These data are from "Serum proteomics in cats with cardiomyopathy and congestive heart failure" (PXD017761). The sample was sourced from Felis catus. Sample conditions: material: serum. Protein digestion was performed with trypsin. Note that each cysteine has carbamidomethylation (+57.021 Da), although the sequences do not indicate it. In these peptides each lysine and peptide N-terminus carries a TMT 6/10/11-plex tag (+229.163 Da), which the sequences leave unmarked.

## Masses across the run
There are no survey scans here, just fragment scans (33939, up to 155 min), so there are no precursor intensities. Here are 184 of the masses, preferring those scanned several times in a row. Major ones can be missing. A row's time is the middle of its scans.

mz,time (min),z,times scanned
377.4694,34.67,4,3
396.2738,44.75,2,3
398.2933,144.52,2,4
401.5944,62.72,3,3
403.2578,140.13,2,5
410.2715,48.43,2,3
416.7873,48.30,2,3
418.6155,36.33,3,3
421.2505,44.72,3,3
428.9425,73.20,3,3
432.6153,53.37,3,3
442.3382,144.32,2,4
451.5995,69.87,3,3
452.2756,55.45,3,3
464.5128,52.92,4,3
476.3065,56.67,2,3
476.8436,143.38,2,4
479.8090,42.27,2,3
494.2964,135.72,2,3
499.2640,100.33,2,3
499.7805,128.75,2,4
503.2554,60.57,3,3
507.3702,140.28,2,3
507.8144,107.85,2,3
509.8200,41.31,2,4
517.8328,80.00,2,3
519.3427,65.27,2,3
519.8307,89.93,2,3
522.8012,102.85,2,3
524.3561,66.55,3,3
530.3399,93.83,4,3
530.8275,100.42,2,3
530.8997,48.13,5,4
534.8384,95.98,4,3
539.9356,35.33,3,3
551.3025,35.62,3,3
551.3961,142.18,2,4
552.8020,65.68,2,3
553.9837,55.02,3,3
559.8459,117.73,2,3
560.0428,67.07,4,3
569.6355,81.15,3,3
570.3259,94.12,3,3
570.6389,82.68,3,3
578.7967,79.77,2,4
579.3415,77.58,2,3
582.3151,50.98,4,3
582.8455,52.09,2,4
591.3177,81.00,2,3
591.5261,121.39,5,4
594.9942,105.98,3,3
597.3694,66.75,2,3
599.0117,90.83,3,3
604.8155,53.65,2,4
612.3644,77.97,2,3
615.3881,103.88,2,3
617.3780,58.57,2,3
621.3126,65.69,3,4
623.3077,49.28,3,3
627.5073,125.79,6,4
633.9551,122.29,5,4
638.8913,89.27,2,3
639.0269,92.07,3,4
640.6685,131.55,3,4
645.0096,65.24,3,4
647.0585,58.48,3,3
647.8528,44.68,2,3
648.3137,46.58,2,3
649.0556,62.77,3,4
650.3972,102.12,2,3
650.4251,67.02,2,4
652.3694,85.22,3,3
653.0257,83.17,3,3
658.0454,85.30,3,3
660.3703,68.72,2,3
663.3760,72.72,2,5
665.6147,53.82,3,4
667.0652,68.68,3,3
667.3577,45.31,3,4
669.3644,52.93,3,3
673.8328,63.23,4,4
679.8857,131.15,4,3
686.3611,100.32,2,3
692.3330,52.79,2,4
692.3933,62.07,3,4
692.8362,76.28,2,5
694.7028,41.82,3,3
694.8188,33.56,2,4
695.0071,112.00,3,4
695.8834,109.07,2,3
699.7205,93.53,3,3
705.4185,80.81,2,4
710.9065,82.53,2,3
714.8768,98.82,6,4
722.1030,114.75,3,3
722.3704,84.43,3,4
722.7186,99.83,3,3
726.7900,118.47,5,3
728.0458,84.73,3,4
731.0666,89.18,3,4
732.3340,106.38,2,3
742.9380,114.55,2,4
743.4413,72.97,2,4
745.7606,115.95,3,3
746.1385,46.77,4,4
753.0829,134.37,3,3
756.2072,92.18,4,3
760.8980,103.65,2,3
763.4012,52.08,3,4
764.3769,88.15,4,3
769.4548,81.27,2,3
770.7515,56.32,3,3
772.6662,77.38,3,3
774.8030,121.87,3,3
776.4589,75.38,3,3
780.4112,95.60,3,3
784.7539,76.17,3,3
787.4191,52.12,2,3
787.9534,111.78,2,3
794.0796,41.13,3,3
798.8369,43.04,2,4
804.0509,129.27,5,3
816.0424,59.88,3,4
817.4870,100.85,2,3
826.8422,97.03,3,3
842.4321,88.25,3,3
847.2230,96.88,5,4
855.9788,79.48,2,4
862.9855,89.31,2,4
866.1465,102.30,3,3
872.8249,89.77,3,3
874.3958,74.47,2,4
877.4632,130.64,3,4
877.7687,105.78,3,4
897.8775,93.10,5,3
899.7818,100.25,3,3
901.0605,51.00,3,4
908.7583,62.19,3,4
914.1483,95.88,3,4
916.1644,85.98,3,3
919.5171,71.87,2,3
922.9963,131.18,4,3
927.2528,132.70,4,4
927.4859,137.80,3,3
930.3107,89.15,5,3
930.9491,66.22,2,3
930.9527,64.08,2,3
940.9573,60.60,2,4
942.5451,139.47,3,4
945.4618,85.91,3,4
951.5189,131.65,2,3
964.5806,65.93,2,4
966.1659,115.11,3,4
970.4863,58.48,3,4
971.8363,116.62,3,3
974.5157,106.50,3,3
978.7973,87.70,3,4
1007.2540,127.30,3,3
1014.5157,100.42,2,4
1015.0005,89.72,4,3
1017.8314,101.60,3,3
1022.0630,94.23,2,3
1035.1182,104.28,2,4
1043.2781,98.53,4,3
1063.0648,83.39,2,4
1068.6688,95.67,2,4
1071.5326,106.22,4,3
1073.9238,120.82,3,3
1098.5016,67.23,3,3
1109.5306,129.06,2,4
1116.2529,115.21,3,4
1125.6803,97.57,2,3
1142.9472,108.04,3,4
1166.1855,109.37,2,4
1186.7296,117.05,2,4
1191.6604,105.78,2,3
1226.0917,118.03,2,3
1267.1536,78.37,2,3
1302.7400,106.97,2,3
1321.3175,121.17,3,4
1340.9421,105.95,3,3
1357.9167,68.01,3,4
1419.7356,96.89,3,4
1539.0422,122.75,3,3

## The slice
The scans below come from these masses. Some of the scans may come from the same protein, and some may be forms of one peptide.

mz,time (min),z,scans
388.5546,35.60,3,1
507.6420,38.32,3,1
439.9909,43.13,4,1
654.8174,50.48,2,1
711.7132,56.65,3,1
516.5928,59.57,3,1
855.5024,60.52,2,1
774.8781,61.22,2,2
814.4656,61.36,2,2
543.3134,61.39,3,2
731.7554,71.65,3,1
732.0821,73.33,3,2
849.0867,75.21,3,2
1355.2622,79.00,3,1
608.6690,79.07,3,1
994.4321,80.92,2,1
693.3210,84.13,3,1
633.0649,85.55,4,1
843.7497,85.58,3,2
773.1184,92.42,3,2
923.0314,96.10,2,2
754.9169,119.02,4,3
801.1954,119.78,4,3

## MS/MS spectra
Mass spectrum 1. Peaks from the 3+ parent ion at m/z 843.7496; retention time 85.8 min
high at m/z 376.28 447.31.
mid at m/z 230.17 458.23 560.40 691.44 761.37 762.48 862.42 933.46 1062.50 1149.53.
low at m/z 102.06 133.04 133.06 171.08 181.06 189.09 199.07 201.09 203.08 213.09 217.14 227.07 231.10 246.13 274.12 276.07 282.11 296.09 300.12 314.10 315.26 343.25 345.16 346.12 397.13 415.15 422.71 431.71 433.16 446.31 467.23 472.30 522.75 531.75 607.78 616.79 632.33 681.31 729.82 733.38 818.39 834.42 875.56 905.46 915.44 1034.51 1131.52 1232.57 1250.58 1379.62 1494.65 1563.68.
Peak identities:
- 376.28: y1
- 447.31: y2
- 560.40: y3
- 691.44: y4
- 762.48: y5
- 875.56: y6
- 343.25: b1
- 472.30: b2
- 632.33: b3
- 761.37: b4
- 862.42: b5
- 933.46: b6
- 1062.50: b7
- 1149.53: b8
- 1250.58: b9
- 1379.62: b10
- 1494.65: b11
- 915.44: b6-H2O
- 1131.52: b8-H2O
- 1232.57: b9-H2O
- 315.26: a1
- 733.38: a4
- 834.42: a5
- 905.46: a6
- 1034.51: a7
- 171.08: internal ST-H2O
- 189.09: internal ST
- 201.09: internal AE
- 203.08: internal AM
- 213.09: internal ET-H2O
- 231.10: internal ET
- 246.13: internal CI-CO
- 274.12: internal CI
- 276.07: internal DC
- 345.16: internal CIA
- 346.12: internal TED
- 433.16: internal STED
- 102.06: imm(E)
- 133.04: imm(C(cam))
- 230.17: intact tag
Candidate sequences:
1. IECETAESTEDCIAMIAK (prob. 99%)

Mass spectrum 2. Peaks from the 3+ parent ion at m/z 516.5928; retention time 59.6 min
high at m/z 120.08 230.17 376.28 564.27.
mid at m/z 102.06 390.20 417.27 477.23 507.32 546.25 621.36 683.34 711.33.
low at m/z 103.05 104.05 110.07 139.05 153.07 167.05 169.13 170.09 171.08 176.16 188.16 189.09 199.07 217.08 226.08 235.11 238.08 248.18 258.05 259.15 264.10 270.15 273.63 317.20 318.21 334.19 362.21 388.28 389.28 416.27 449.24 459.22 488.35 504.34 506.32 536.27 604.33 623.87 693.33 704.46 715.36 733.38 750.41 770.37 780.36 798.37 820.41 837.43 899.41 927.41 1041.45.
Peak identities:
- 376.28: y1
- 507.32: y2
- 621.36: y3
- 837.43: y5
- 536.27: y7^2
- 390.20: b1
- 477.23: b2
- 564.27: b3
- 711.33: b4
- 798.37: b5
- 927.41: b6
- 1041.45: b7
- 604.33: y3-NH3
- 733.38: y4-NH3
- 820.41: y5-NH3
- 459.22: b2-H2O
- 546.25: b3-H2O
- 693.33: b4-H2O
- 780.36: b5-H2O
- 362.21: a1
- 449.24: a2
- 683.34: a4
- 770.37: a5
- 899.41: a6
- 189.09: internal SE-CO
- 199.07: internal SE-H2O
- 217.08: internal SE
- 235.11: internal SF
- 102.06: imm(E)
- 104.05: imm(M)
- 120.08: imm(F)
- 230.17: intact tag
Candidate sequences:
1. CSSFSENMK (prob. 99%)

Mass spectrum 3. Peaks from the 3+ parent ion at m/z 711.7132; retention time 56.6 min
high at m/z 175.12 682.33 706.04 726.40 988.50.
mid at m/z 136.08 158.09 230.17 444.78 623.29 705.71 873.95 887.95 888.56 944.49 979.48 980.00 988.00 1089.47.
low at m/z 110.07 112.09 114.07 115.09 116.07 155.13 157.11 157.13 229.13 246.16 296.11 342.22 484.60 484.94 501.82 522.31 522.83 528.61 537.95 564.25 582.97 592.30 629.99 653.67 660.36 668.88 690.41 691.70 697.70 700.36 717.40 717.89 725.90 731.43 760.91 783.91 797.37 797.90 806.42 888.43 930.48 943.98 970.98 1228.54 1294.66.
Peak identities:
- 175.12: y1
- 246.16: y2
- 522.31: y4
- 682.33: y5
- 797.37: y6
- 1089.47: y8
- 623.29: y9^2
- 888.56: b4
- 444.78: b4^2
- 522.83: b5^2
- 668.88: b7^2
- 726.40: b8^2
- 887.95: b10^2
- 944.49: b11^2
- 157.11: y1-H2O
- 158.09: y1-NH3
- 229.13: y2-NH3
- 342.22: y3-NH3
- 1228.54: y9-NH3
- 717.40: b8-H2O^2
- 717.89: b8-NH3^2
- 797.90: b9-NH3^2
- 705.71: precursor-H2O^3
- 706.04: precursor-NH3^3
- 564.25: internal DRYE
- 112.09: imm(R-NH3)
- 136.08: imm(Y)
- 230.17: intact tag
Candidate sequences:
1. KSVDRYEDCYLAR (prob. 99%)

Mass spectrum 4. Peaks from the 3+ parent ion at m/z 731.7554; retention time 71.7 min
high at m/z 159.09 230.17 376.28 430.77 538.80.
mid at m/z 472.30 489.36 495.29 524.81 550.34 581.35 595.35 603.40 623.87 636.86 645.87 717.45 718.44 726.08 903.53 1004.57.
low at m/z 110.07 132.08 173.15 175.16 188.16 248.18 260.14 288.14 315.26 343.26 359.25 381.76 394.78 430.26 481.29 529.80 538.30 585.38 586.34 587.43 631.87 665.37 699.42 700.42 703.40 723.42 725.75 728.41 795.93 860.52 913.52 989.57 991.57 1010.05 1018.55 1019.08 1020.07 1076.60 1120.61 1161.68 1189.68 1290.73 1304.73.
Peak identities:
- 376.28: y1
- 489.36: y2
- 603.40: y3
- 717.45: y4
- 903.53: y5
- 1004.57: y6
- 587.43: b1
- 860.52: b4
- 430.77: b4^2
- 989.57: b5
- 495.29: b5^2
- 1076.60: b6
- 538.80: b6^2
- 1189.68: b7
- 595.35: b7^2
- 1290.73: b8
- 645.87: b8^2
- 795.93: b10^2
- 359.25: y1-NH3
- 700.42: y4-NH3
- 529.80: b6-H2O^2
- 586.34: b7-H2O^2
- 636.86: b8-H2O^2
- 725.75: precursor-H2O^3
- 726.08: precursor-NH3^3
- 260.14: internal TW-CO
- 288.14: internal TW
- 159.09: imm(W)
- 230.17: intact tag
Candidate sequences:
1. KSADESLTWNNLK (prob. 99%)
Apparently also in the isolation window: LELNVDSSK/2 at m/z 731.93, with b2 472.30, y3 550.34, b3 585.38, y4 665.37, b4 699.42, b6 913.52, y7 991.57, y8 1120.61

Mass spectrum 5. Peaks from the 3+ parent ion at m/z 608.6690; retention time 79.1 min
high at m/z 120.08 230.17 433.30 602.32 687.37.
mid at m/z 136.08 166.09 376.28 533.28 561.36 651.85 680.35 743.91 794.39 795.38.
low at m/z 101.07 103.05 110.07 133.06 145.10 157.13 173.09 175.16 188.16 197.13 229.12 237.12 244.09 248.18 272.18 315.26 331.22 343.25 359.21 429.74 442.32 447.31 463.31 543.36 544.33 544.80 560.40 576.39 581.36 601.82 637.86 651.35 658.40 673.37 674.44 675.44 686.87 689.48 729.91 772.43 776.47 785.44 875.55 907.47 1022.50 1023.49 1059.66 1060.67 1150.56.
Peak identities:
- 376.28: y1
- 433.30: y2
- 561.36: y3
- 674.44: y4
- 331.22: b1
- 533.28: b3
- 680.35: b4
- 794.39: b5
- 907.47: b6
- 1022.50: b7
- 1150.56: b8
- 544.33: y3-NH3
- 101.07: imm(Q)
- 120.08: imm(F)
- 230.17: intact tag
Candidate sequences:
1. TSDFNLDQLQGK (prob. 99%)

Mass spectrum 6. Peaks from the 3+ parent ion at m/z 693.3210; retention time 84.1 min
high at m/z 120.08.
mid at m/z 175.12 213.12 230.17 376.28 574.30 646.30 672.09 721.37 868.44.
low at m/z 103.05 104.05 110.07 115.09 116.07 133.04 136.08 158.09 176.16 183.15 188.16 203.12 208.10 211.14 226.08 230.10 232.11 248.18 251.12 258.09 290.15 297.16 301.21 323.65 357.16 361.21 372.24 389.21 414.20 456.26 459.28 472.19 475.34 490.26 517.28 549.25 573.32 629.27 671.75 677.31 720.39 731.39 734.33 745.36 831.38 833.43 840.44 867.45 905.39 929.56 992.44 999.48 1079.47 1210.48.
Peak identities:
- 175.12: y1
- 290.15: y2
- 389.21: y3
- 549.25: y4
- 646.30: y5
- 323.65: y5^2
- 745.36: y6
- 905.39: y7
- 992.44: y8
- 1079.47: y9
- 301.21: b1
- 372.24: b2
- 459.28: b3
- 574.30: b4
- 721.37: b5
- 868.44: b6
- 999.48: b7
- 158.09: y1-NH3
- 629.27: y5-NH3
- 840.44: a6
- 230.10: internal PC-CO
- 258.09: internal PC
- 357.16: internal CVP
- 472.19: internal PCVD
- 104.05: imm(M)
- 120.08: imm(F)
- 133.04: imm(C(cam))
- 230.17: intact tag
Candidate sequences:
1. AASN[+0.9840]FFMSSCVPCVDR (prob. 98%)

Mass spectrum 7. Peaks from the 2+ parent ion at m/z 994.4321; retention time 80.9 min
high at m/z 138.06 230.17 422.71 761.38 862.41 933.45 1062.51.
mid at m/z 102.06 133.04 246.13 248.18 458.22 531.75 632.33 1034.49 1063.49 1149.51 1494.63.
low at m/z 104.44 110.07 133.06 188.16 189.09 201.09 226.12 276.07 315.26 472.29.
Compared with scan 1, the neutral mass is about 541.38 Da lighter. The peaks in common include scan 1's b2, b3, b4, b5, b6, b7, b8 and b11.
Peak identities:
- 472.29: b2
- 632.33: b3
- 761.38: b4
- 862.41: b5
- 933.45: b6
- 1062.51: b7
- 1149.51: b8
- 1494.63: b11
- 315.26: a1
- 189.09: internal ST
- 201.09: internal AE
- 276.07: internal DC
- 102.06: imm(E)
- 133.04: imm(C(cam))
- 230.17: intact tag
Candidate sequences:
1. IECETAESTEDCIAM (prob. 99%)

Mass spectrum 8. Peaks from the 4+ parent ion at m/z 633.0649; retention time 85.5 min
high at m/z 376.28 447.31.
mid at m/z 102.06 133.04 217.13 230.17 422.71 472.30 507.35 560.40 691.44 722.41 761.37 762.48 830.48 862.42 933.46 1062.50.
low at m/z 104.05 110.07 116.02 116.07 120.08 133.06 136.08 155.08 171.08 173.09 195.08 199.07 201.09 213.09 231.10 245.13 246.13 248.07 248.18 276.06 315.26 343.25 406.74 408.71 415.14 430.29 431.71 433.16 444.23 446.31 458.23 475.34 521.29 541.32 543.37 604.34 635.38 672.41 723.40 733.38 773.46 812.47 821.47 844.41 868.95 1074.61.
The same neutral mass as scan 1, at another charge and at about the same time. Recurring here: scan 1's b5, b6, b7, y1, y2, y3, y4 and y5.
Peak identities:
- 376.28: y1
- 447.31: y2
- 560.40: y3
- 691.44: y4
- 762.48: y5
- 343.25: b1
- 472.30: b2
- 761.37: b4
- 862.42: b5
- 933.46: b6
- 1062.50: b7
- 430.29: y2-NH3
- 543.37: y3-NH3
- 844.41: b5-H2O
- 315.26: a1
- 604.34: a3
- 733.38: a4
- 155.08: internal TA-H2O
- 173.09: internal TA
- 201.09: internal AE
- 213.09: internal ET-H2O
- 217.13: internal MI-CO
- 231.10: internal ET
- 245.13: internal MI
- 248.07: internal DC-CO
- 276.06: internal DC
- 433.16: internal STED
- 102.06: imm(E)
- 104.05: imm(M)
- 133.04: imm(C(cam))
- 230.17: intact tag
Candidate sequences:
1. IECETAESTEDCIAMIAK (prob. 99%)

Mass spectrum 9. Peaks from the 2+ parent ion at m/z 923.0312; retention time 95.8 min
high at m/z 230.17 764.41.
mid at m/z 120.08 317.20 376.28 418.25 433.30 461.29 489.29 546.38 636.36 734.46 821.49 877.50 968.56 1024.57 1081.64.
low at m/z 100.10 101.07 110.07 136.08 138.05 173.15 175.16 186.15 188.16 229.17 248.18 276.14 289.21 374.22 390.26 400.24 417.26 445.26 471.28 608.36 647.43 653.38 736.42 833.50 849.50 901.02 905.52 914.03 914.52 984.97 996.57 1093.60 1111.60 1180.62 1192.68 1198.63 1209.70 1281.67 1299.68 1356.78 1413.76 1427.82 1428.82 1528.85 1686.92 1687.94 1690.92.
Peak identities:
- 376.28: y1
- 433.30: y2
- 546.38: y3
- 647.43: y4
- 734.46: y5
- 821.49: y6
- 968.56: y7
- 1081.64: y8
- 1209.70: y9
- 1356.78: y10
- 1427.82: y11
- 1528.85: y12
- 317.20: b1
- 418.25: b2
- 489.29: b3
- 636.36: b4
- 764.41: b5
- 877.50: b6
- 1024.57: b7
- 1111.60: b8
- 1198.63: b9
- 1299.68: b10
- 1192.68: y9-NH3
- 400.24: b2-H2O
- 471.28: b3-H2O
- 1093.60: b8-H2O
- 1180.62: b9-H2O
- 1281.67: b10-H2O
- 289.21: a1
- 390.26: a2
- 461.29: a3
- 608.36: a4
- 736.42: a5
- 849.50: a6
- 996.57: a7
- 914.03: precursor-H2O^2
- 914.52: precursor-NH3^2
- 276.14: internal FQ
- 101.07: imm(Q)
- 120.08: imm(F)
- 230.17: intact tag
- 1428.82: y11 M+1
Candidate sequences:
1. STAFQLFSSTLGK (prob. 99%)

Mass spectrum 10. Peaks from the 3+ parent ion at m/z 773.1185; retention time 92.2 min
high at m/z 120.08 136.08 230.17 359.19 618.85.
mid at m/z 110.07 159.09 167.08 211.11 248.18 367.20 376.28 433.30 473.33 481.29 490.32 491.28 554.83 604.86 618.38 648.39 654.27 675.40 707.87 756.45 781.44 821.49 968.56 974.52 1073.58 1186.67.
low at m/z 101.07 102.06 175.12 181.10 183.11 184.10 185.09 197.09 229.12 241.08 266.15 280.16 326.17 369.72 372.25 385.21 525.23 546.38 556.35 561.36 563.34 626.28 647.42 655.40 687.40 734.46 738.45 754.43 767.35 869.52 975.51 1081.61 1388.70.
Compared with scan 9, this peptide measures about 472.29 Da heavier. The peaks in common include that scan's y1, y2, y3, y4, y5, y6 and y7.
Peak identities:
- 376.28: y1
- 433.30: y2
- 546.38: y3
- 647.42: y4
- 734.46: y5
- 821.49: y6
- 968.56: y7
- 481.29: b5^2
- 554.83: b6^2
- 618.85: b7^2
- 675.40: b8^2
- 359.19: internal STLG
- 101.07: imm(Q)
- 120.08: imm(F)
- 230.17: intact tag
Candidate sequences:
1. DKSTAFQLFSSTLGK (prob. 99%)

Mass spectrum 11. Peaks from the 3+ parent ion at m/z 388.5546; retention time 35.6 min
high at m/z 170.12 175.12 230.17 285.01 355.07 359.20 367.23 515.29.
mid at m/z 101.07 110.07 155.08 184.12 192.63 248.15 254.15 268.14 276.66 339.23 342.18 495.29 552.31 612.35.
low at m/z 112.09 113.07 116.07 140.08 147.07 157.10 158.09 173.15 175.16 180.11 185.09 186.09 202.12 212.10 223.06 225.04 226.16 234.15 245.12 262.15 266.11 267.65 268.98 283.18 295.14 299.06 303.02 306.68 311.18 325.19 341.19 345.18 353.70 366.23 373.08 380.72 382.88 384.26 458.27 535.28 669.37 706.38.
Peak identities:
- 175.12: y1
- 262.15: y2
- 359.20: y3
- 180.11: y3^2
- 458.27: y4
- 515.29: y5
- 612.35: y6
- 306.68: y6^2
- 669.37: y7
- 367.23: b1
- 184.12: b1^2
- 495.29: b2
- 248.15: b2^2
- 552.31: b3
- 276.66: b3^2
- 325.19: b4^2
- 706.38: b5
- 353.70: b5^2
- 158.09: y1-NH3
- 245.12: y2-NH3
- 341.19: y3-H2O
- 342.18: y3-NH3
- 535.28: b3-NH3
- 267.65: b3-H2O^2
- 268.14: b3-NH3^2
- 345.18: b5-NH3^2
- 339.23: a1
- 382.88: precursor-NH3^3
- 155.08: internal GP
- 157.10: internal GV
- 185.09: internal PS
- 186.09: internal QG
- 212.10: internal GPG
- 254.15: internal PGV
- 101.07: imm(Q)
- 110.07: imm(H)
- 112.09: imm(R-NH3)
- 230.17: intact tag
Candidate sequences:
1. HQGPGVPSR (prob. 99%)

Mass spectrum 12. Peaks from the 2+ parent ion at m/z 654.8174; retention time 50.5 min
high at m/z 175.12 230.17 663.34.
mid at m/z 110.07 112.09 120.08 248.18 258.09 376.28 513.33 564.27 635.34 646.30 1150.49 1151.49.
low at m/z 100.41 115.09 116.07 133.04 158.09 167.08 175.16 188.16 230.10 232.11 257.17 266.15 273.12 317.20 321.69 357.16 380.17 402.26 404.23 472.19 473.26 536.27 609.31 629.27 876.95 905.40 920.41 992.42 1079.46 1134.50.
Compared with scan 6, the neutral mass is about 769.32 Da lighter. Recurring here: that scan's y1, y5, y7 and y8.
Peak identities:
- 175.12: y1
- 646.30: y5
- 905.40: y7
- 992.42: y8
- 317.20: b1
- 404.23: b2
- 564.27: b3
- 663.34: b4
- 920.41: b6
- 1134.50: b8
- 158.09: y1-NH3
- 273.12: y2-NH3
- 629.27: y5-NH3
- 536.27: a3
- 635.34: a4
- 357.16: internal CVP
- 472.19: internal PCVD
- 112.09: imm(R-NH3)
- 133.04: imm(C(cam))
- 230.17: intact tag
Candidate sequences:
1. SSCVPCVDR (prob. 99%)

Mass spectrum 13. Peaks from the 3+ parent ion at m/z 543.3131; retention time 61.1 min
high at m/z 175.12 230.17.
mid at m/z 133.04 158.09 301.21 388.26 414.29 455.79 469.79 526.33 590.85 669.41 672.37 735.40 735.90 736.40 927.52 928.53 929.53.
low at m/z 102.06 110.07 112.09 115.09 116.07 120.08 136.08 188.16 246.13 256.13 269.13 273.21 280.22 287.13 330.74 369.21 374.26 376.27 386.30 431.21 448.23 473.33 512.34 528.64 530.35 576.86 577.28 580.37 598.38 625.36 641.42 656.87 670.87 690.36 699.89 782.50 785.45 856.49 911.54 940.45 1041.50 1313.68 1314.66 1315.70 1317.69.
Peak identities:
- 175.12: y1
- 448.23: y3
- 577.28: y4
- 690.36: y5
- 940.45: y7
- 1041.50: y8
- 388.26: b3^2
- 469.79: b4^2
- 526.33: b5^2
- 590.85: b6^2
- 670.87: b7^2
- 158.09: y1-NH3
- 431.21: y3-NH3
- 102.06: imm(E)
- 112.09: imm(R-NH3)
- 133.04: imm(C(cam))
- 136.08: imm(Y)
- 230.17: intact tag
Candidate sequences:
1. KTSYLECIR (prob. 99%)

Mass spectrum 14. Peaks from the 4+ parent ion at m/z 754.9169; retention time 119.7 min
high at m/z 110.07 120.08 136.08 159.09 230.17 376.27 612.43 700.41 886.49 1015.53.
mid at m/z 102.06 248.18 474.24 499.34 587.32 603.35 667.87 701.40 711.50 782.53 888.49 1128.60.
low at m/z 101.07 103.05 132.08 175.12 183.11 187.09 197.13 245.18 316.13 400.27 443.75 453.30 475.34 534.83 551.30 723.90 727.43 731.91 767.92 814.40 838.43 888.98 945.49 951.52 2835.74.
Peak identities:
- 376.27: y1
- 453.30: y4^2
- 534.83: y5^2
- 603.35: y6^2
- 667.87: y7^2
- 731.91: y8^2
- 888.49: y11^2
- 474.24: b2
- 587.32: b3
- 700.41: b4
- 886.49: b5
- 1015.53: b6
- 316.13: internal WE
- 101.07: imm(Q)
- 102.06: imm(E)
- 110.07: imm(H)
- 136.08: imm(Y)
- 159.09: imm(W)
- 230.17: intact tag
Candidate sequences:
1. EDLIWELLNQAQEHYGKDK (prob. 99%)

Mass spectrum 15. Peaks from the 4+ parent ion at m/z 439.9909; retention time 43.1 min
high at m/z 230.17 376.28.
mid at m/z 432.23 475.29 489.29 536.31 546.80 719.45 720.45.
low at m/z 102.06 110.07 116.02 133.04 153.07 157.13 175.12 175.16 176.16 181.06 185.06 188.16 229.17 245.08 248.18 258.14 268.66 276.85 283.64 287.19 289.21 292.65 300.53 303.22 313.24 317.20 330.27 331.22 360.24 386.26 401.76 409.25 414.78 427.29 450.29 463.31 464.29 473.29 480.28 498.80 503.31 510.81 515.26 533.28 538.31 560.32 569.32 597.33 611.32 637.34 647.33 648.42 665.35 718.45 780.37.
Peak identities:
- 376.28: y1
- 536.31: y2
- 268.66: y2^2
- 665.35: y3
- 780.37: y4
- 569.32: y5^2
- 317.20: b1
- 432.23: b2
- 533.28: b3
- 489.29: b5^2
- 546.80: b6^2
- 611.32: b7^2
- 515.26: b3-H2O
- 480.28: b5-H2O^2
- 289.21: a1
- 560.32: internal SKD
- 102.06: imm(E)
- 133.04: imm(C(cam))
- 230.17: intact tag
Candidate sequences:
1. SDTSKDECK (prob. 99%)

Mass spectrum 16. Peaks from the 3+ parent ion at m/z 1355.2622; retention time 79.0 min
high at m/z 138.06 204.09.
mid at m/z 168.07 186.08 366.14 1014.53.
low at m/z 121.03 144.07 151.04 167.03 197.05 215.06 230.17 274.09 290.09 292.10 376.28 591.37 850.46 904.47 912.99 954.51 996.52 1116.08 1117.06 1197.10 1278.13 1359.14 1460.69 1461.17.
Peak identities:
- 376.28: y1
- 591.37: y4
- 850.46: y6
- 138.06: HexNAc fragment oxonium
- 144.07: HexNAc fragment oxonium
- 168.07: HexNAc-2H2O oxonium
- 186.08: HexNAc-H2O oxonium
- 204.09: HexNAc oxonium
- 274.09: NeuAc-H2O oxonium
- 292.10: NeuAc oxonium
- 366.14: HexHexNAc oxonium
- 912.99: Y0^2
- 1014.53: Y1^2
- 1116.08: Y2^2
- 1197.10: Y3^2
- 1278.13: Y4^2
- 1359.14: Y5^2
- 230.17: intact tag
Candidate sequences:
1. N[+2237.7827]SSLCALCVGSAK isolated at M+1 (prob. 90%)

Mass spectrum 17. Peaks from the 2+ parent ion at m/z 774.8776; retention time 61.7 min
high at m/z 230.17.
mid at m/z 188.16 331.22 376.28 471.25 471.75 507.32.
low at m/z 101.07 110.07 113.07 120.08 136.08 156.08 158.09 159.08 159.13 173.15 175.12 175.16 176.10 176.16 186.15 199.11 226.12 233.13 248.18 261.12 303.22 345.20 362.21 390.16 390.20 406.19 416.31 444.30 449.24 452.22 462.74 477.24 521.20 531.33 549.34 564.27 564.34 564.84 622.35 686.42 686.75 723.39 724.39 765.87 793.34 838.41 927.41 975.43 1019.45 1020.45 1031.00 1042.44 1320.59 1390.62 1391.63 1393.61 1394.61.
Compared with scan 2, this peptide measures about 0.98 Da heavier. Recurring here: scan 2's b1, b2, b3, b6, y1 and y2. Moved by the same mass: that scan's b7 to 1042.44, y3 to 622.35.
Peak identities:
- 376.28: y1
- 507.32: y2
- 622.35: y3
- 390.20: b1
- 477.24: b2
- 564.27: b3
- 927.41: b6
- 1042.44: b7
- 362.21: a1
- 449.24: a2
- 765.87: precursor-H2O^2
- 120.08: imm(F)
- 230.17: intact tag
Candidate sequences:
1. CSSFSEN[+0.9840]MK (prob. 99%)

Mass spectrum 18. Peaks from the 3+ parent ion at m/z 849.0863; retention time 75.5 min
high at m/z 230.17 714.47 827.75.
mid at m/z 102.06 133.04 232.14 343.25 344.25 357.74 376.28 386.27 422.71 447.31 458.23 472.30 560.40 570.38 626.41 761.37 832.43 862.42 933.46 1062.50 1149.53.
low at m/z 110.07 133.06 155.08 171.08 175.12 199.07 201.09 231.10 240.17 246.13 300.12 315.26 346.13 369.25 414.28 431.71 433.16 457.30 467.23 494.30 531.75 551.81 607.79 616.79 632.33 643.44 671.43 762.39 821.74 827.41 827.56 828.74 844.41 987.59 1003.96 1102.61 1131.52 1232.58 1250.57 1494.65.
Compared with scan 8, the neutral mass is about 16.01 Da heavier. Shared peaks include that scan's b2, b4, b5, b6, b7, y1, y2 and y3.
Peak identities:
- 376.28: y1
- 447.31: y2
- 560.40: y3
- 343.25: b1
- 472.30: b2
- 632.33: b3
- 761.37: b4
- 862.42: b5
- 933.46: b6
- 1062.50: b7
- 1149.53: b8
- 1250.57: b9
- 1494.65: b11
- 643.44: y4-CH4SO
- 714.47: y5-CH4SO
- 987.59: y7-CH4SO
- 1102.61: y8-CH4SO
- 844.41: b5-H2O
- 1131.52: b8-H2O
- 1232.58: b9-H2O
- 315.26: a1
- 827.75: precursor-CH4SO^3
- 346.13: internal TED
- 433.16: internal STED
- 102.06: imm(E)
- 133.04: imm(C(cam))
- 230.17: intact tag
Candidate sequences:
1. IECETAESTEDCIAM[+15.9949]IAK (prob. 90%)

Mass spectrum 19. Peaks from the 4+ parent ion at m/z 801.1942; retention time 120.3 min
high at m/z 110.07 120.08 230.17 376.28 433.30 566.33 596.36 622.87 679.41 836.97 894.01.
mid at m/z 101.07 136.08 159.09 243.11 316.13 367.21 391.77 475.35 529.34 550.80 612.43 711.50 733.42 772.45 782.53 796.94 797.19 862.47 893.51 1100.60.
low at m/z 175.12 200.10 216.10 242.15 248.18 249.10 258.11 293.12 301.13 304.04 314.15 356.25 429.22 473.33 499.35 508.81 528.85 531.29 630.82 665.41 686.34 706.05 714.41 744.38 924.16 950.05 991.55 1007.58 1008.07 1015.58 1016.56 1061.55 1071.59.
Peak identities:
- 376.28: y1
- 433.30: y2
- 596.36: y3
- 733.42: y4
- 367.21: y4^2
- 862.47: y5
- 1061.55: y7
- 531.29: y7^2
- 508.81: b6^2
- 566.33: b7^2
- 622.87: b8^2
- 679.41: b9^2
- 772.45: b10^2
- 836.97: b11^2
- 893.51: b12^2
- 950.05: b13^2
- 796.94: precursor-NH3^4
- 200.10: internal QA
- 243.11: internal NQ
- 258.11: internal QE
- 301.13: internal HY
- 314.15: internal NQA
- 316.13: internal WE
- 101.07: imm(Q)
- 110.07: imm(H)
- 136.08: imm(Y)
- 159.09: imm(W)
- 230.17: intact tag
- 797.19: precursor-NH3^4 M+1
- 894.01: b12^2 M+1
Candidate sequences:
1. SVGGKEDLIWELLNQAQEHYGK (prob. 99%)

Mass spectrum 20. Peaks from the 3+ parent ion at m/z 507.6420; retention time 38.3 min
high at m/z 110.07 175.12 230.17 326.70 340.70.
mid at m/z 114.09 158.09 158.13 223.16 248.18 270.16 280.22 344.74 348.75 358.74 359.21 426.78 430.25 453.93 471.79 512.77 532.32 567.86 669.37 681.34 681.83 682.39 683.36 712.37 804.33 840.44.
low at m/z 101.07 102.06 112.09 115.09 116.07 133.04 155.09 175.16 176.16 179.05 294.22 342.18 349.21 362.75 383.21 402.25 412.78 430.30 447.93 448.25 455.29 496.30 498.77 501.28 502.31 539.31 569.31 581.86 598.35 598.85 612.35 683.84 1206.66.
Compared with scan 11, the neutral mass is about 357.26 Da heavier. Shared peaks include that scan's y1, y3, y6 and y7. Shifted by that mass, divided by the ion's charge: that scan's b1^2 to 362.75 (b2^2 here), b2^2 to 426.78 (b3^2 here), b3^2 to 455.29 (b4^2 here), b5^2 to 532.32 (b6^2 here).
Peak identities:
- 175.12: y1
- 359.21: y3
- 612.35: y6
- 669.37: y7
- 294.22: b1^2
- 362.75: b2^2
- 426.78: b3^2
- 455.29: b4^2
- 532.32: b6^2
- 581.86: b7^2
- 158.09: y1-NH3
- 342.18: y3-NH3
- 101.07: imm(Q)
- 110.07: imm(H)
- 112.09: imm(R-NH3)
- 230.17: intact tag
Candidate sequences:
1. KHQGPGVPSR (prob. 99%)

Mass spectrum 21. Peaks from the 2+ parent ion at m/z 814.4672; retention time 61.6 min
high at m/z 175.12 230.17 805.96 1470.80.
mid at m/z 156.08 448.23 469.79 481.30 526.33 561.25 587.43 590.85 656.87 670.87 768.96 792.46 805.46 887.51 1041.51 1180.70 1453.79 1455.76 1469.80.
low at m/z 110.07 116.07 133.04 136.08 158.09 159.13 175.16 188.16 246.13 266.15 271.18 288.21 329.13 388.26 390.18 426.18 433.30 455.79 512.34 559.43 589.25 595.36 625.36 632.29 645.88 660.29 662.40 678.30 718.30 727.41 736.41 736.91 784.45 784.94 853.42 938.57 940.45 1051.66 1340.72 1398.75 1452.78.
Same neutral mass as scan 13, in a different charge state and at about the same time. Shared peaks include scan 13's b4^2, b5^2, b6^2, b7^2, y1, y3, y7 and y8.
Peak identities:
- 175.12: y1
- 288.21: y2
- 448.23: y3
- 853.42: y6
- 940.45: y7
- 1041.51: y8
- 587.43: b1
- 938.57: b4
- 469.79: b4^2
- 1051.66: b5
- 526.33: b5^2
- 1180.70: b6
- 590.85: b6^2
- 1340.72: b7
- 670.87: b7^2
- 727.41: b8^2
- 158.09: y1-NH3
- 271.18: y2-NH3
- 559.43: a1
- 805.46: precursor-H2O^2
- 805.96: precursor-NH3^2
- 133.04: imm(C(cam))
- 136.08: imm(Y)
- 230.17: intact tag
Candidate sequences:
1. KTSYLECIR (prob. 99%)

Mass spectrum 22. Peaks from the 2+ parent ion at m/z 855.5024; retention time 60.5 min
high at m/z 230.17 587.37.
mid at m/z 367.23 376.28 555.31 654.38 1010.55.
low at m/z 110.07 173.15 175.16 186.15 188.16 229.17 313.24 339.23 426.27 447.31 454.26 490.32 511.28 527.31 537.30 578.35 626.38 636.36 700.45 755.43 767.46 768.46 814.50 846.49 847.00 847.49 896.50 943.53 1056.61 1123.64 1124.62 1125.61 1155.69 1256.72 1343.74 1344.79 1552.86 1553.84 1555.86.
Peak identities:
- 376.28: y1
- 490.32: y2
- 587.37: y3
- 700.45: y4
- 814.50: y5
- 943.53: y6
- 1056.61: y7
- 1155.69: y8
- 578.35: y8^2
- 1256.72: y9
- 367.23: b1
- 454.26: b2
- 555.31: b3
- 654.38: b4
- 767.46: b5
- 896.50: b6
- 1010.55: b7
- 1123.64: b8
- 537.30: b3-H2O
- 636.36: b4-H2O
- 339.23: a1
- 426.27: a2
- 527.31: a3
- 626.38: a4
- 846.49: precursor-H2O^2
- 847.00: precursor-NH3^2
- 110.07: imm(H)
- 230.17: intact tag
Candidate sequences:
1. HSTVLENLPNK (prob. 99%)

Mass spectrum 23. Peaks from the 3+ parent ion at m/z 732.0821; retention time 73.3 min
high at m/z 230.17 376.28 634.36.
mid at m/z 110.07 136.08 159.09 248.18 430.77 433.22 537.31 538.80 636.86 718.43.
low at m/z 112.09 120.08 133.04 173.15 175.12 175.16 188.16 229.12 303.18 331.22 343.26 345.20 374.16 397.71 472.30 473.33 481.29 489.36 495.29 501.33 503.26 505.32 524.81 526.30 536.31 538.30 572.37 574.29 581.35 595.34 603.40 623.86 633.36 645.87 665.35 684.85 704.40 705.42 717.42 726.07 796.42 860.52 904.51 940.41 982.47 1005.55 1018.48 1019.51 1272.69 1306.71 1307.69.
Against scan 4, this peptide measures about 0.98 Da heavier. The peaks in common include scan 4's b4^2, b5^2, b6^2, b7^2, b8^2, y1, y2 and y3. Shifted by that mass, divided by the ion's charge: scan 4's b10^2 to 796.42, y4 to 718.43, y5 to 904.51, y6 to 1005.55.
Peak identities:
- 376.28: y1
- 489.36: y2
- 603.40: y3
- 718.43: y4
- 904.51: y5
- 1005.55: y6
- 860.52: b4
- 430.77: b4^2
- 495.29: b5^2
- 538.80: b6^2
- 595.34: b7^2
- 645.87: b8^2
- 796.42: b10^2
- 636.86: b8-H2O^2
- 726.07: precursor-H2O^3
- 159.09: imm(W)
- 230.17: intact tag
Candidate sequences:
1. KSADESLTWN[+0.9840]NLK (prob. 99%)

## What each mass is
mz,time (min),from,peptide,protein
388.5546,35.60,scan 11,HQGPGVPSR,Ig lambda variable (A0A291NHB4)
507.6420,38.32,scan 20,KHQGPGVPSR,a variant or close relative of Ig lambda variable (A0A291NHB4)
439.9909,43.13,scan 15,SDTSKDECK,Serotransferrin (A0ABI7XZV6)
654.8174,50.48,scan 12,SSCVPCVDR,Serotransferrin (A0ABI7XZV6)
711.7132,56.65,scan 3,KSVDRYEDCYLAR,Serotransferrin (A0ABI7XZV6)
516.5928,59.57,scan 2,CSSFSENMK,Serotransferrin (A0ABI7XZV6)
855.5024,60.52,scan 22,HSTVLENLPNK,Serotransferrin (A0ABI7XZV6)
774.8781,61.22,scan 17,CSSFSEN[+0.9840]MK,Serotransferrin (A0ABI7XZV6)
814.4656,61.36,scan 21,KTSYLECIR,Serotransferrin (A0ABI7XZV6)
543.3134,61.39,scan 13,KTSYLECIR,Serotransferrin (A0ABI7XZV6)
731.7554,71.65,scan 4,KSADESLTWNNLK,Serotransferrin (A0ABI7XZV6)
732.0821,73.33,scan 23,KSADESLTWN[+0.9840]NLK,Serotransferrin (A0ABI7XZV6)
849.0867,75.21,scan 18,IECETAESTEDCIAM[+15.9949]IAK,Serotransferrin (A0ABI7XZV6)
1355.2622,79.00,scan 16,N[+2237.7827]SSLCALCVGSAK isolated at M+1,Serotransferrin (A0ABI7XZV6)
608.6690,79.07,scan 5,TSDFNLDQLQGK,Serotransferrin (A0ABI7XZV6)
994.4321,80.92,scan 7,IECETAESTEDCIAM,Serotransferrin (A0ABI7XZV6)
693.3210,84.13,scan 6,AASN[+0.9840]FFMSSCVPCVDR,Serotransferrin (A0ABI7XZV6)
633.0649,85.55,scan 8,IECETAESTEDCIAMIAK,Serotransferrin (A0ABI7XZV6)
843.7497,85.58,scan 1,IECETAESTEDCIAMIAK,Serotransferrin (A0ABI7XZV6)
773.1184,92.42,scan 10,DKSTAFQLFSSTLGK,Serotransferrin (A0ABI7XZV6)
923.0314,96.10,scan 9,STAFQLFSSTLGK,Serotransferrin (A0ABI7XZV6)
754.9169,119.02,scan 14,EDLIWELLNQAQEHYGKDK,Serotransferrin (A0ABI7XZV6)
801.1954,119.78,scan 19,SVGGKEDLIWELLNQAQEHYGK,Serotransferrin (A0ABI7XZV6)

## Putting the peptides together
- Scans 1, 2, 3, 4, 5, 6, 7, 8, 9, 10, 12, 13, 14, 15, 16, 17, 18, 19, 21, 22 and 23: 16 peptides of Serotransferrin (TF, A0ABI7XZV6). These scans cover residues 39-47, 61-69, 123-134, 168-183, 231-241, 257-269, 279-315, 356-364, 390-407, 459-471 and 517-529 of its 708 residues.
- Scans 11 and 20: 2 peptides of Ig lambda variable (A0A291NHB4) or of its close relatives.